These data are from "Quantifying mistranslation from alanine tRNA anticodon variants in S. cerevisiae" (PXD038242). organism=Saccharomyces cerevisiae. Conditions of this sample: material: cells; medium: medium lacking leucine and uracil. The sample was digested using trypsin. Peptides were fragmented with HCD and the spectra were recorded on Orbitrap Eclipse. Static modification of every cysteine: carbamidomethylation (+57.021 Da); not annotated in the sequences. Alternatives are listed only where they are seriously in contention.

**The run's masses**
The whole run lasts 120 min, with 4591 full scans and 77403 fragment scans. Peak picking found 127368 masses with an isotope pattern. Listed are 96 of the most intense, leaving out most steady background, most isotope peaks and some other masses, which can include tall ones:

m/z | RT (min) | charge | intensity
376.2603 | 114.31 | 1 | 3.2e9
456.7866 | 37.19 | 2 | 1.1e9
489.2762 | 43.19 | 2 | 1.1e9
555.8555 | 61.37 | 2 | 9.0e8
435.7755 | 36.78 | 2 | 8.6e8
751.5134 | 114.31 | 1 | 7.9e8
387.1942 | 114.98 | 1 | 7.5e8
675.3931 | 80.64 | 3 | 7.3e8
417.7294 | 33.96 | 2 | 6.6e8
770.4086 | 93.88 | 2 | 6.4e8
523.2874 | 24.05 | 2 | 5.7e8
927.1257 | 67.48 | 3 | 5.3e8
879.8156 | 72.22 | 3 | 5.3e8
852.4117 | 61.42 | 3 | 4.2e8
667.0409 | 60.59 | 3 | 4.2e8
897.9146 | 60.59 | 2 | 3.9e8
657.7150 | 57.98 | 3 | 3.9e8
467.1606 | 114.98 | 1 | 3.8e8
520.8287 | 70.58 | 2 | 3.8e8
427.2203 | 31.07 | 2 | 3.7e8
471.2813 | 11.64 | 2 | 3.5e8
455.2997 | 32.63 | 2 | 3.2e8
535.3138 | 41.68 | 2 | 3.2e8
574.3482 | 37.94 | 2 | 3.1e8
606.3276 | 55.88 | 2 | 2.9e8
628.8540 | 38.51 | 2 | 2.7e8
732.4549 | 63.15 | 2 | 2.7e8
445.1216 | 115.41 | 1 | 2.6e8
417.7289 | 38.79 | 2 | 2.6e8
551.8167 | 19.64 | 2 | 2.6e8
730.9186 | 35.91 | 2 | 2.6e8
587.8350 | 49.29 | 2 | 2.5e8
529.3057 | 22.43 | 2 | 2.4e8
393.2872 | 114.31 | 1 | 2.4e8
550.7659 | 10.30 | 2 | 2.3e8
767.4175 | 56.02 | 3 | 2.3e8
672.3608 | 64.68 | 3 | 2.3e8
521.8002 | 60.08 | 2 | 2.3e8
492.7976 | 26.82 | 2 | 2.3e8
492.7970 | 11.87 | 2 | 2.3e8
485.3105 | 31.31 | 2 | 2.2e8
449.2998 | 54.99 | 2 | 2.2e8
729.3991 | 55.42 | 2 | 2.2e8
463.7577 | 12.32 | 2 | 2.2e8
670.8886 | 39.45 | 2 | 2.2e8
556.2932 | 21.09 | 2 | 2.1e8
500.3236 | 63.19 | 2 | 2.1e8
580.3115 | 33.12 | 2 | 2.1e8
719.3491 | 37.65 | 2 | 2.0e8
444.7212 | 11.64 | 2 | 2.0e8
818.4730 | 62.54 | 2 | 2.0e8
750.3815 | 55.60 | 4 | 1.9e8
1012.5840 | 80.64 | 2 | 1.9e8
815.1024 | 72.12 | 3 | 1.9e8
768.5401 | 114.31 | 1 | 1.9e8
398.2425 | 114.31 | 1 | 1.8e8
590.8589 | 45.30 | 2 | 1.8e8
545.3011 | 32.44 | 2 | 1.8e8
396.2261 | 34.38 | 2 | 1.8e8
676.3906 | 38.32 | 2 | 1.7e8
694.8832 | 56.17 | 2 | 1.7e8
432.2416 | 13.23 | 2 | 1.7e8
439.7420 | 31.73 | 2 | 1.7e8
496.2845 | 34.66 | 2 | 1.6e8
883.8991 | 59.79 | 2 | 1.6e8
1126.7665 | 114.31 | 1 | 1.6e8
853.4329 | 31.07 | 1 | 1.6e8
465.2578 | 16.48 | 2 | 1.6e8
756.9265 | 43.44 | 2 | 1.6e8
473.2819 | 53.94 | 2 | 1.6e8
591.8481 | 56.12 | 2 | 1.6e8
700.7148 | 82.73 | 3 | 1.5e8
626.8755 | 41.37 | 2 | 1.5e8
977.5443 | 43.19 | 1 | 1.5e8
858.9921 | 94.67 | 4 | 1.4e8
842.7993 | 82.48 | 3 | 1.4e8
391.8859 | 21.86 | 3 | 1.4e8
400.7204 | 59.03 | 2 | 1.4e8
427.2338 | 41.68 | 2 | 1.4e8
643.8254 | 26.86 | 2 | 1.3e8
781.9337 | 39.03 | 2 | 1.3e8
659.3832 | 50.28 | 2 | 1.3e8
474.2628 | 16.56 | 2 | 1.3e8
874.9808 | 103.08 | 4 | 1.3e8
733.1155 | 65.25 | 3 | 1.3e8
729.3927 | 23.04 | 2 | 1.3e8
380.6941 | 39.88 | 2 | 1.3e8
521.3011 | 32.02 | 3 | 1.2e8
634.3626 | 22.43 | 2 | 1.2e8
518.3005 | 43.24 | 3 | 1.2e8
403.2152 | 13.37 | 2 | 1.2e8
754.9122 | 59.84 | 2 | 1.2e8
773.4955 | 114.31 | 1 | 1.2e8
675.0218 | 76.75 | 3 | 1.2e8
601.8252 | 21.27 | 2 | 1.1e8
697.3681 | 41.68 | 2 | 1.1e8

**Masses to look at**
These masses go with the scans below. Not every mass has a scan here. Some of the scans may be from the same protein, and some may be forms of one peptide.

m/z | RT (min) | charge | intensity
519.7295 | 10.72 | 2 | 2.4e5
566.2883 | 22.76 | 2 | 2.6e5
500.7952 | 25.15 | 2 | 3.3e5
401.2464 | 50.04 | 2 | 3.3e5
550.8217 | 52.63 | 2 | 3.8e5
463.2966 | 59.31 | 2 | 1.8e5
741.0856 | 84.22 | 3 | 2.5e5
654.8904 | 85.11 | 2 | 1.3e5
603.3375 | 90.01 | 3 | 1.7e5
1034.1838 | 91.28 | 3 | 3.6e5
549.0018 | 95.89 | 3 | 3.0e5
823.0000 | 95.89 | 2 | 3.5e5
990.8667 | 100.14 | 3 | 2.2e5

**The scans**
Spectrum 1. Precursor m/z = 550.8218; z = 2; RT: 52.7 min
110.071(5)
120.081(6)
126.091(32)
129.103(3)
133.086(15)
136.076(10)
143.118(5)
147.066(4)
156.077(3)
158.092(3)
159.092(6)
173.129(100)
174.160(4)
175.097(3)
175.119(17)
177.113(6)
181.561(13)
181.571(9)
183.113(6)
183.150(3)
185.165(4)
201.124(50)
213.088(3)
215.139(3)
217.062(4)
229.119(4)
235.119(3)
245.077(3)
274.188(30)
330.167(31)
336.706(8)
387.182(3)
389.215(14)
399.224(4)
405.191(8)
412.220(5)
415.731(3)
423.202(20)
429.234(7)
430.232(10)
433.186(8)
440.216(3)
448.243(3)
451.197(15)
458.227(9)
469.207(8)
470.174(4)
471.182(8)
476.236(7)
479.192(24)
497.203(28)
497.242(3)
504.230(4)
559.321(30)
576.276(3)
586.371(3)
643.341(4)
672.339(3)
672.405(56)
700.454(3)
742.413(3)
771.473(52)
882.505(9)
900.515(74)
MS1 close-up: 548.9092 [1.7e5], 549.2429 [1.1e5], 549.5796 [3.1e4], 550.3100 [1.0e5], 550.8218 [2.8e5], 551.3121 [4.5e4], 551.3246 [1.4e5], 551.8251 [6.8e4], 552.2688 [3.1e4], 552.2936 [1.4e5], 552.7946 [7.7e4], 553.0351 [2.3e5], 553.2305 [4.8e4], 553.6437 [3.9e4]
Marked peaks: y1 = 175.119 | y2 = 274.188 | y3 = 389.215 | y4 = 559.321 | y5 = 672.405 | y5++ = 336.706 | y6 = 771.473 | y7 = 900.515 | b2 = 201.124 | b3 = 330.167 | b4 = 429.234 | y1-NH3 = 158.092 | y7-H2O = 882.505 | b2-H2O = 183.113 | a2 = 173.129 | internal EV = 229.119 | internal LK[+42.0106]D = 399.224 | immonium K(ac)-NH3 = 126.091 | immonium K(ac) = 143.118
Candidates: {"SLEVLK[+42.0106]DVR": "firm, 99%"}

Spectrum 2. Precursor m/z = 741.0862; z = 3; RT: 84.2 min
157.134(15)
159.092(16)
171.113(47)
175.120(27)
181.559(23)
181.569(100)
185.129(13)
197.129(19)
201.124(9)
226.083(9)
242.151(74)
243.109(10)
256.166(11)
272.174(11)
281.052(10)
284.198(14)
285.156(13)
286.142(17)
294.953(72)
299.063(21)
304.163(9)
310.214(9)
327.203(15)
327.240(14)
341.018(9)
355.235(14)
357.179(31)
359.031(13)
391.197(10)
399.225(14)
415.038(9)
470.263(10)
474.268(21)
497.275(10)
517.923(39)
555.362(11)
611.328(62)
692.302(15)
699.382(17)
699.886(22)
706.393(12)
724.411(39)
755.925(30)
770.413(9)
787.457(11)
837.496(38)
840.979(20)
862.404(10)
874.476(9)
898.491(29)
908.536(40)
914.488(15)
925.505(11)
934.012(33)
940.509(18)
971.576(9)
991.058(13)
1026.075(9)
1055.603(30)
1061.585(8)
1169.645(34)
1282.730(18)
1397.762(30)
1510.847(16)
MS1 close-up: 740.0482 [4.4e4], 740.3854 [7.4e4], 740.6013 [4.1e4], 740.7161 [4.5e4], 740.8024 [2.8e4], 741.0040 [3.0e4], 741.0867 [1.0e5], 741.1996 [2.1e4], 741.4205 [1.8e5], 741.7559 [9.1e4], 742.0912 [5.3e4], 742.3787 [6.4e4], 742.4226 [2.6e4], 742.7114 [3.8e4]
Marked peaks: y1 = 175.120 | y2 = 304.163 | y3 = 474.268 | y4 = 611.328 | y5 = 724.411 | y6 = 837.496 | y7 = 908.536 | y8 = 1055.603 | y9 = 1169.645 | y10 = 1282.730 | y11 = 1397.762 | y11++ = 699.382 | y12 = 1510.847 | y12++ = 755.925 | y13++ = 840.979 | y14++ = 898.491 | y15++ = 934.012 | y17++ = 1026.075 | y18++ = 1061.585 | b2 = 171.113 | b3 = 242.151 | b4 = 355.235 | b9++ = 470.263 | y15-NH3++ = 925.505 | a4 = 327.240 | internal AL-CO = 157.134 | internal AL = 185.129 | internal AAL = 256.166 | internal K[+42.0106]L = 284.198 | internal DK[+42.0106] = 286.142 | internal AALA = 327.203 | internal ADK[+42.0106] = 357.179 | internal DK[+42.0106]L = 399.225 | y11++ isotope = 699.886
Candidates: {"VAALADK[+42.0106]LDLNFALIHK[+42.0106]ER": "good, 90%"}

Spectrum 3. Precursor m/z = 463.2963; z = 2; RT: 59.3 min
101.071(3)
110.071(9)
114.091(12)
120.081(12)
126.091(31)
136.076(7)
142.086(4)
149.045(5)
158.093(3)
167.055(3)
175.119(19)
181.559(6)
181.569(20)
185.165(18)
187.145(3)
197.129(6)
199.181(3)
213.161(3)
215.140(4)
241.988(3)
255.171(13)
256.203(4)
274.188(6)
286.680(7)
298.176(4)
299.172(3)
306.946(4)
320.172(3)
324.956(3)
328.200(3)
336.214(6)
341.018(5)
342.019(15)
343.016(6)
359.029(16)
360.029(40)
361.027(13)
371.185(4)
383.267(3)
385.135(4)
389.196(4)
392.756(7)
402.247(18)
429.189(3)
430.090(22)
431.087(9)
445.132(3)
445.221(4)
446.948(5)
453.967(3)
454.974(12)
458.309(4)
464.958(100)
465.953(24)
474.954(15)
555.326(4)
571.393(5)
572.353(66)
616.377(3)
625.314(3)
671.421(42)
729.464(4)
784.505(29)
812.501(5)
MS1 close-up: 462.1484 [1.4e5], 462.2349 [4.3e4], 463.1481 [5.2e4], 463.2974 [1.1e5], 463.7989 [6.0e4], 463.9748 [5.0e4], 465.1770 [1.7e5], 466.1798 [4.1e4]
Marked peaks: y1 = 175.119 | y2 = 274.188 | y3 = 402.247 | y4 = 572.353 | y4++ = 286.680 | y5 = 671.421 | y5++ = 336.214 | y6 = 784.505 | y6++ = 392.756 | b1 = 142.086 | b2 = 255.171 | y1-NH3 = 158.093 | y4-NH3 = 555.326 | a1 = 114.091 | internal LVK[+42.0106] = 383.267 | immonium Q = 101.071 | immonium K(ac)-NH3 = 126.091
Candidates: {"[+42.0106]-VLVK[+42.0106]QVR": "firm, 99%"}

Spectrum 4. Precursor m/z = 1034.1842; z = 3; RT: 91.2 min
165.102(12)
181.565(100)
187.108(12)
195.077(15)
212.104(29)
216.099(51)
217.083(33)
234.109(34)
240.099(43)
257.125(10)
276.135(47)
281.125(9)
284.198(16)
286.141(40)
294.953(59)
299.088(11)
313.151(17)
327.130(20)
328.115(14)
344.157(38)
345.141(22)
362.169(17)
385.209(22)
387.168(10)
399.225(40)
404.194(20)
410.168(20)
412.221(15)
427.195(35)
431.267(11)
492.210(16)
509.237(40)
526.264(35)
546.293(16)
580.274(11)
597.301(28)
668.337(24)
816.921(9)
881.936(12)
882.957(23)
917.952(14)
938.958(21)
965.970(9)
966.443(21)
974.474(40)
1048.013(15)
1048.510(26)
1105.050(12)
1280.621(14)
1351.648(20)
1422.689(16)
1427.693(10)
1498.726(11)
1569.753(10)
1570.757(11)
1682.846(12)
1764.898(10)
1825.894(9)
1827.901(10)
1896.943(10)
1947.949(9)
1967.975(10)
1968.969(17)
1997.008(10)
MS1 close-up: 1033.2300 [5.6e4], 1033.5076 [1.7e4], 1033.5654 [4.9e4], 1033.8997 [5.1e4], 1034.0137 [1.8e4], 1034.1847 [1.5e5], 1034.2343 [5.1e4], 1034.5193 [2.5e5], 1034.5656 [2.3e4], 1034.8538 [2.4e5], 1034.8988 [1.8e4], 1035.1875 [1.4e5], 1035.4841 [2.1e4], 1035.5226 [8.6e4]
Marked peaks: y2 = 234.109 | y3 = 362.169 | y4 = 509.237 | b2 = 212.104 | b5 = 427.195 | b6 = 526.264 | b7 = 597.301 | b8 = 668.337 | b17++ = 816.921 | b19++ = 938.958 | b20 = 1947.949 | b20++ = 974.474 | b21++ = 1048.013 | y2-H2O = 216.099 | y2-NH3 = 217.083 | y3-H2O = 344.157 | y3-NH3 = 345.141 | y4-NH3 = 492.210 | b2-NH3 = 195.077 | b3-H2O = 281.125 | b5-NH3 = 410.168 | b7-NH3 = 580.274 | b20-NH3++ = 965.970 | internal QQ = 257.125 | internal FQ = 276.135 | internal LK[+42.0106] = 284.198 | internal K[+42.0106]D = 286.141 | internal PSGA = 313.151 | internal K[+42.0106]DV = 385.209 | internal LK[+42.0106]D = 399.225 | internal FQQ = 404.194 | internal PSGAV = 412.221 | internal FLK[+42.0106] = 431.267 | internal FLK[+42.0106]D = 546.293 | b21++ isotope = 1048.510
Candidates: {"NPSGAVAAGSK[+42.0106]SLHLAEEDAFLK[+42.0106]DVFQQS": "tentative, 40%", "other": "tentative, 60%"}

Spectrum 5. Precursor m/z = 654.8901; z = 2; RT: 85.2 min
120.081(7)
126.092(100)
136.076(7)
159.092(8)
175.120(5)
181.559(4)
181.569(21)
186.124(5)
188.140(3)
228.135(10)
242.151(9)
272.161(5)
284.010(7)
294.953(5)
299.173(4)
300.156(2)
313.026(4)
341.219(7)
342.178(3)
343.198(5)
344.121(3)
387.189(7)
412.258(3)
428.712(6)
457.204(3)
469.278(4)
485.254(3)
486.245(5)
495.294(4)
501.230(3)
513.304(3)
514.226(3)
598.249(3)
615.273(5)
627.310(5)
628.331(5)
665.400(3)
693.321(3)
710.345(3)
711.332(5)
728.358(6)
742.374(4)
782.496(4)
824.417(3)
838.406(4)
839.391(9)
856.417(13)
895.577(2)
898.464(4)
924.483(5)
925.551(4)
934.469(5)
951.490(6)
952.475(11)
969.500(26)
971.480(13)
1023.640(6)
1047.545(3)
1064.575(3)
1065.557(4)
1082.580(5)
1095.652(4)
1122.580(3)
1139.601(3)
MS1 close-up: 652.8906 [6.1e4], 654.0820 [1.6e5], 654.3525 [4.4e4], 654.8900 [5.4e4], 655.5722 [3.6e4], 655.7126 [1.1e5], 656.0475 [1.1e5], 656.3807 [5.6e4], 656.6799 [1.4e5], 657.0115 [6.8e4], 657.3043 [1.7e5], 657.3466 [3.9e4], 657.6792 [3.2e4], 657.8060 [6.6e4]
Marked peaks: y1 = 175.120 | y5 = 665.400 | y7 = 925.551 | y8 = 1095.652 | a2 = 186.124 | immonium F = 120.081 | immonium K(ac)-NH3 = 126.092 | immonium Y = 136.076
Candidates: {"NVK[+42.0106]FLTYLIR": "good, 90%"}

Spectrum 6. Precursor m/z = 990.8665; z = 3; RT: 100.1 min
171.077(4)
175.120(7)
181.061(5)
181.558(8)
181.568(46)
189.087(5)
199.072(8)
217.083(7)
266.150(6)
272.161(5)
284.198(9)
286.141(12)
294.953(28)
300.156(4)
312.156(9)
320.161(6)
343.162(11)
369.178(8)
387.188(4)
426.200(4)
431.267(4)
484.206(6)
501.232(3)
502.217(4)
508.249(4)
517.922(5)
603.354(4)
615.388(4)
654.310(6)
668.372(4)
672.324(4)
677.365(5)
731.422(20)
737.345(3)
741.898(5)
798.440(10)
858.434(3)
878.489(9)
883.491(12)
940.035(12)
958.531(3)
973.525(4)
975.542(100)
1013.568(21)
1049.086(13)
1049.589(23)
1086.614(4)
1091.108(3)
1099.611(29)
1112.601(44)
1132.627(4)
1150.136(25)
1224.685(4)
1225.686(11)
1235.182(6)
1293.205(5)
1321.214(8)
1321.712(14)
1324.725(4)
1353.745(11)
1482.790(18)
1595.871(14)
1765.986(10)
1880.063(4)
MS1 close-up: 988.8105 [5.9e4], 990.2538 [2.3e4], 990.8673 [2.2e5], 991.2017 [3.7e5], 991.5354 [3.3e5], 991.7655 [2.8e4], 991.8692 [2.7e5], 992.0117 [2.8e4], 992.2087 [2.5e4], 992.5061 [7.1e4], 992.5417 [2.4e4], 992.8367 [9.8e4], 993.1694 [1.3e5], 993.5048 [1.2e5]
Marked peaks: y1 = 175.120 | y6 = 731.422 | y7 = 878.489 | y8 = 975.542 | y9 = 1112.601 | y10 = 1225.686 | y11 = 1353.745 | y12 = 1482.790 | y12++ = 741.898 | y13 = 1595.871 | y13++ = 798.440 | y14 = 1765.986 | y14++ = 883.491 | y15++ = 940.035 | y16++ = 1013.568 | y17++ = 1049.086 | y18++ = 1099.611 | y19++ = 1150.136 | y20++ = 1235.182 | y22++ = 1321.214 | b2 = 217.083 | b4 = 387.188 | b5 = 502.217 | b6 = 672.324 | y18-NH3++ = 1091.108 | b2-H2O = 199.072 | b3-H2O = 312.156 | b4-H2O = 369.178 | b5-H2O = 484.206 | b6-H2O = 654.310 | a2 = 189.087 | internal K[+42.0106]T = 272.161 | internal LK[+42.0106] = 284.198 | internal DK[+42.0106] = 286.141 | internal TAF = 320.161 | internal GDK[+42.0106] = 343.162 | internal FLK[+42.0106] = 431.267 | internal EQLH = 508.249 | y17++ isotope = 1049.589 | y22++ isotope = 1321.712
Candidates: {"ESLGDK[+42.0106]TTAFLK[+42.0106]IEQLHPFPFAQLR": "good, 90%"}

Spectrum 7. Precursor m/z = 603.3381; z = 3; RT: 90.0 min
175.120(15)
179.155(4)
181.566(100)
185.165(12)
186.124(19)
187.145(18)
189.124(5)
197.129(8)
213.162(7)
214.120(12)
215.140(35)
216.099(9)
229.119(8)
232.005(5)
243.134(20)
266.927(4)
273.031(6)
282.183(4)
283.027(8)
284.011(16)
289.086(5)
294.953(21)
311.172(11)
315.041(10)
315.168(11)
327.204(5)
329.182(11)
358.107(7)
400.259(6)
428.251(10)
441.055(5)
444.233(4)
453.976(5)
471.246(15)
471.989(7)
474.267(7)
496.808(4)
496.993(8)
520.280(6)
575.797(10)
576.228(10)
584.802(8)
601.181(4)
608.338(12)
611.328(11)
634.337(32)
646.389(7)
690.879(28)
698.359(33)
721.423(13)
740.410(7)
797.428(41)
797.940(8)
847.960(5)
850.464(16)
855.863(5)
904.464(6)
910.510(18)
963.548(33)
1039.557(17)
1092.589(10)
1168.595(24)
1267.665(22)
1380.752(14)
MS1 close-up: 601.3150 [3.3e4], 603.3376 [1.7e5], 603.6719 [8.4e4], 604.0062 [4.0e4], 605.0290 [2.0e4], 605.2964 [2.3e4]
Marked peaks: y1 = 175.120 | y4 = 474.267 | y5 = 611.328 | y6 = 698.359 | y7 = 797.428 | y8 = 910.510 | y9 = 1039.557 | y9++ = 520.280 | y10 = 1168.595 | y10++ = 584.802 | y11 = 1267.665 | y11++ = 634.337 | y12 = 1380.752 | y12++ = 690.879 | y13++ = 740.410 | y15++ = 847.960 | b2 = 215.140 | b3 = 329.182 | b4 = 428.251 | y10-H2O++ = 575.797 | b2-H2O = 197.129 | b3-H2O = 311.172 | a2 = 187.145 | a4 = 400.259 | internal VI-CO = 185.165 | internal NV-CO = 186.124 | internal VI = 213.162 | internal NV = 214.120 | internal TN = 216.099 | internal VE = 229.119 | internal EI = 243.134 | internal TNV = 315.168 | internal NVI = 327.204 | internal IVEE = 471.246
Candidates: {"LTNVIVEEIVSHALDR": "firm, 99%"}

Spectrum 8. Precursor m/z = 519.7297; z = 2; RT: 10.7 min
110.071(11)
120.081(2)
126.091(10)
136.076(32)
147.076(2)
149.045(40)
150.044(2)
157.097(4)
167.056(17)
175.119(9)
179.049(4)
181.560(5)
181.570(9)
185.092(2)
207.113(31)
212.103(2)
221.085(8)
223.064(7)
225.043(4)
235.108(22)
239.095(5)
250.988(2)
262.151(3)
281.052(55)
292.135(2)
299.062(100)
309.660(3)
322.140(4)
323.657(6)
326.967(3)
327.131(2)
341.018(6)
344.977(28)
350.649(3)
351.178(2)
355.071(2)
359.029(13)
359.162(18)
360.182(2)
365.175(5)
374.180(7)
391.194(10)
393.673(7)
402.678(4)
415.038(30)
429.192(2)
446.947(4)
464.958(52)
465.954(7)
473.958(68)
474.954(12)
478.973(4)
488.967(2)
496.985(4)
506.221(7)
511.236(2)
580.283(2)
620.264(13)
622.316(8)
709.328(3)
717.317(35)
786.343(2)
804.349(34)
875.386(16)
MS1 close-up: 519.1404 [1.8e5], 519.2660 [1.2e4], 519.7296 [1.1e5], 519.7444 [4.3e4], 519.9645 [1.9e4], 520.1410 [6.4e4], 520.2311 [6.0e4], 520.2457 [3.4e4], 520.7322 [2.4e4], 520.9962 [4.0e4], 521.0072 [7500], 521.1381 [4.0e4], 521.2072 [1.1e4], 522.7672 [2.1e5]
Marked peaks: y1 = 175.119 | y3 = 391.194 | y4 = 506.221 | y5 = 620.264 | y6 = 717.317 | y6++ = 359.162 | y7 = 804.349 | y7++ = 402.678 | y8 = 875.386 | b2 = 235.108 | b3 = 322.140 | y6-NH3++ = 350.649 | y7-H2O = 786.343 | y7-H2O++ = 393.673 | y8-H2O++ = 429.192 | a2 = 207.113 | internal PND = 327.131 | immonium Y = 136.076
Candidates: {"YASPNDSER": "firm, 99%"}

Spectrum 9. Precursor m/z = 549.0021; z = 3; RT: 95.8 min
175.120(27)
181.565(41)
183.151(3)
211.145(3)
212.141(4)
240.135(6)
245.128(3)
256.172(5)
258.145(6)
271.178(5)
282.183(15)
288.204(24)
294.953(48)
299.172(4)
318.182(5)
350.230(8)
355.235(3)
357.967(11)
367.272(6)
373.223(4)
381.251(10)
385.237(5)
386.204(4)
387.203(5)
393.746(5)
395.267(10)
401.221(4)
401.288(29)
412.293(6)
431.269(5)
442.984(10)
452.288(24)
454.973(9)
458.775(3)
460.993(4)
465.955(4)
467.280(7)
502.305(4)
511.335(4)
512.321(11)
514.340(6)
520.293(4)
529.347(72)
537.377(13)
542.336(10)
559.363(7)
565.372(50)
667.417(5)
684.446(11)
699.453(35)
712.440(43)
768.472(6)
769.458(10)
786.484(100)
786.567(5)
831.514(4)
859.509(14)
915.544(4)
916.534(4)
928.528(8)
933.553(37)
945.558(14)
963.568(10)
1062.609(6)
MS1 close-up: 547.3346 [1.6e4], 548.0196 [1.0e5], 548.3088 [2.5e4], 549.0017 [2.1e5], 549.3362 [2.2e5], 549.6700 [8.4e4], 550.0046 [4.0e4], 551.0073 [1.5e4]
Marked peaks: y1 = 175.120 | y2 = 288.204 | y3 = 401.288 | y4 = 529.347 | y5 = 699.453 | y5++ = 350.230 | y6 = 786.484 | y6++ = 393.746 | y7 = 933.553 | y7++ = 467.280 | b3 = 381.251 | b4 = 452.288 | b5 = 565.372 | b6 = 712.440 | b7 = 859.509 | y2-NH3 = 271.178 | y4-H2O = 511.335 | y4-NH3 = 512.321 | y6-H2O = 768.472 | y6-NH3 = 769.458 | y6-NH3++ = 385.237 | y7-H2O = 915.544 | y7-NH3 = 916.534 | y8-H2O = 1062.609 | b8-H2O = 928.528 | a5 = 537.377 | a6 = 684.446 | a7 = 831.514 | internal PL-CO = 183.151 | internal PL = 211.145 | internal SK[+42.0106]-H2O = 240.135 | internal SK[+42.0106] = 258.145 | internal PLA = 282.183 | internal K[+42.0106]Q = 299.172 | internal QLL = 355.235 | internal SK[+42.0106]Q = 386.204 | internal PLAL = 395.267 | internal PLALF = 542.336
Candidates: {"K[+42.0106]PLALFFSK[+42.0106]QLLR": "good, 85%", "other": "speculative, 15%"}

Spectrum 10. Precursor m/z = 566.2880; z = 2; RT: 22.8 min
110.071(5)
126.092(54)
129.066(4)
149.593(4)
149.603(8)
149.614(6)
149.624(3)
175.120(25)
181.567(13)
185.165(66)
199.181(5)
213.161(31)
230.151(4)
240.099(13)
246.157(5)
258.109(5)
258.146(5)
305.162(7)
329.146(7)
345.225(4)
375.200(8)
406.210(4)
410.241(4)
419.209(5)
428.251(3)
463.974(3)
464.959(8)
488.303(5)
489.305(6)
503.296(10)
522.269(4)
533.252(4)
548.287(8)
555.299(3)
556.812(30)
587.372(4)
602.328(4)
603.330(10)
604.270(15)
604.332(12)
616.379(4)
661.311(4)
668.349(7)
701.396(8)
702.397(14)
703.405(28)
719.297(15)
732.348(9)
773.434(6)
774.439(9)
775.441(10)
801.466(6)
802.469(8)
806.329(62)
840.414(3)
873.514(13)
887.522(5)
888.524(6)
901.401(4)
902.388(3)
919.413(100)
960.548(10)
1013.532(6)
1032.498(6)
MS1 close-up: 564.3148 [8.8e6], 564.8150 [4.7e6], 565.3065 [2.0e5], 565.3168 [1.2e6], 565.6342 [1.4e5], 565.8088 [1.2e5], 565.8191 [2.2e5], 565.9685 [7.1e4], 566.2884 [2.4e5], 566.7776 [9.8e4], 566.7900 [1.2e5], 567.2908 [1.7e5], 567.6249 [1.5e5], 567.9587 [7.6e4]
Marked peaks: y1 = 175.120 | y2 = 246.157 | y3 = 375.200 | y5 = 604.270 | y6 = 719.297 | y7 = 806.329 | y8 = 919.413 | y9 = 1032.498 | b2 = 213.161 | y8-H2O = 901.401 | y8-NH3 = 902.388 | a2 = 185.165
Candidates: {"VILSDNDEAR": "firm, 99%"}

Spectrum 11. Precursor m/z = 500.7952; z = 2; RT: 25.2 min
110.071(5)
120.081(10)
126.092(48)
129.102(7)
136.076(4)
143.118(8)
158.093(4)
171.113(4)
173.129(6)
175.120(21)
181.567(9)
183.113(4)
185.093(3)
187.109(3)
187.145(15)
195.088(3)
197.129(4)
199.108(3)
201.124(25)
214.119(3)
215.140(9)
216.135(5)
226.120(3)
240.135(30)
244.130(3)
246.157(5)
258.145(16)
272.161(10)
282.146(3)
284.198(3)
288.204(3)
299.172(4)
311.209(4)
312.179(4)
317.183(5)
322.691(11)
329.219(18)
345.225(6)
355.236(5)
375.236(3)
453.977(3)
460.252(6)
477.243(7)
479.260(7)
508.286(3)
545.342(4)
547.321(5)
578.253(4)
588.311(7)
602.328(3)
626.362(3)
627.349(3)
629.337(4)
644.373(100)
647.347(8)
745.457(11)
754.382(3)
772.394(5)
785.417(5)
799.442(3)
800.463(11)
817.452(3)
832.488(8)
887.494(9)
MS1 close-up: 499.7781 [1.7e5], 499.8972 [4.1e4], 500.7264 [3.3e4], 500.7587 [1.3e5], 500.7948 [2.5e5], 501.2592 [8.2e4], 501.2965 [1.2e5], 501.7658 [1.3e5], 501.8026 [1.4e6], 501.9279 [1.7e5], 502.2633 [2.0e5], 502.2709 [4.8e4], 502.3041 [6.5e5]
Marked peaks: y1 = 175.120 | y2 = 345.225 | y4 = 547.321 | y5 = 644.373 | y5++ = 322.691 | y7 = 800.463 | y8 = 887.494 | b2 = 201.124 | b3 = 258.145 | y1-NH3 = 158.093 | y5-H2O = 626.362 | y5-NH3 = 627.349 | b2-H2O = 183.113 | b3-H2O = 240.135 | a2 = 173.129 | internal PT-CO = 171.113 | internal VP = 197.129 | internal PT = 199.108 | internal SGV-H2O = 226.120 | internal SGV = 244.130 | internal TK[+42.0106] = 272.161 | immonium K(ac)-NH3 = 126.092 | immonium K(ac) = 143.118
Candidates: {"LSGVPTTK[+42.0106]R": "firm, 99%"}

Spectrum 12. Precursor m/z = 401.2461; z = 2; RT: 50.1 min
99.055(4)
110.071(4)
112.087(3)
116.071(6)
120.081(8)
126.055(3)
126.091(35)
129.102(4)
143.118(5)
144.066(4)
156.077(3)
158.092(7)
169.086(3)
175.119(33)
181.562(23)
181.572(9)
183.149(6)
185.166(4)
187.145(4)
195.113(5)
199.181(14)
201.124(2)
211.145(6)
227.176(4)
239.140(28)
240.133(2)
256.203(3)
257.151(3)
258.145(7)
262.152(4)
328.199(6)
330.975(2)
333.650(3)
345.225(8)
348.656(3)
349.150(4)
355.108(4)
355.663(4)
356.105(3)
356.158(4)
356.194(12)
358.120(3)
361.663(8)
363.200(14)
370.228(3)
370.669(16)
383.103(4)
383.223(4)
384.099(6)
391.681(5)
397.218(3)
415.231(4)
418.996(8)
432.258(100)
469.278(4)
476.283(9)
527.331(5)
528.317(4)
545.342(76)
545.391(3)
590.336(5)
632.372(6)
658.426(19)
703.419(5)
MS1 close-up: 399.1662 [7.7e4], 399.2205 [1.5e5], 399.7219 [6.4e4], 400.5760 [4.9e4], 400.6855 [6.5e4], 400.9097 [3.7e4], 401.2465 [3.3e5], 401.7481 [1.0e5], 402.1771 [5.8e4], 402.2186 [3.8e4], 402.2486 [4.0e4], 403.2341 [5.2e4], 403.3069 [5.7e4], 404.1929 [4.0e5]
Marked peaks: no assignments
Candidates: no peptide assigned

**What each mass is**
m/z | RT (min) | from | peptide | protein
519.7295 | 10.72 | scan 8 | YASPNDSER | IRA1
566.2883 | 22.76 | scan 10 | VILSDNDEAR | IRA1
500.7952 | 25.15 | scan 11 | LSGVPTTK[+42.0106]R | IRA1
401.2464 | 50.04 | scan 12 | not assigned | -
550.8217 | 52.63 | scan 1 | SLEVLK[+42.0106]DVR | IRA1
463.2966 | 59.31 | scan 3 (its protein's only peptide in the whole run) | [+42.0106]-VLVK[+42.0106]QVR | AAD16 (rests on one peptide)
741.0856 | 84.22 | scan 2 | VAALADK[+42.0106]LDLNFALIHK[+42.0106]ER | PRS4
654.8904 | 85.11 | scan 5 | NVK[+42.0106]FLTYLIR | IRA1
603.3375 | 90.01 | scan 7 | LTNVIVEEIVSHALDR | IRA1
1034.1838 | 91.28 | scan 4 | NPSGAVAAGSK[+42.0106]SLHLAEEDAFLK[+42.0106]DVFQQS (only a guess) | KGD1, if the peptide is right
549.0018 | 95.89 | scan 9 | K[+42.0106]PLALFFSK[+42.0106]QLLR | KGD1
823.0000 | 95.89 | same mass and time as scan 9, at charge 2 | K[+42.0106]PLALFFSK[+42.0106]QLLR | KGD1
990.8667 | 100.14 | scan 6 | ESLGDK[+42.0106]TTAFLK[+42.0106]IEQLHPFPFAQLR | KGD1

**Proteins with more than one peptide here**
- Scans 1, 5, 7, 8, 10 and 11: 6 peptides of Inhibitory regulator protein IRA1 (IRA1, P18963). These scans cover residues 648-657, 945-962, 1033-1042, 2182-2190 and 2489-2504 of its 3092 residues.
- Scans 6 and 9: 2 peptides of 2-oxoglutarate dehydrogenase, mitochondrial (KGD1, P20967). These scans cover residues 843-855 and 909-933 of its 1014 residues. Scan 4 may belong here too.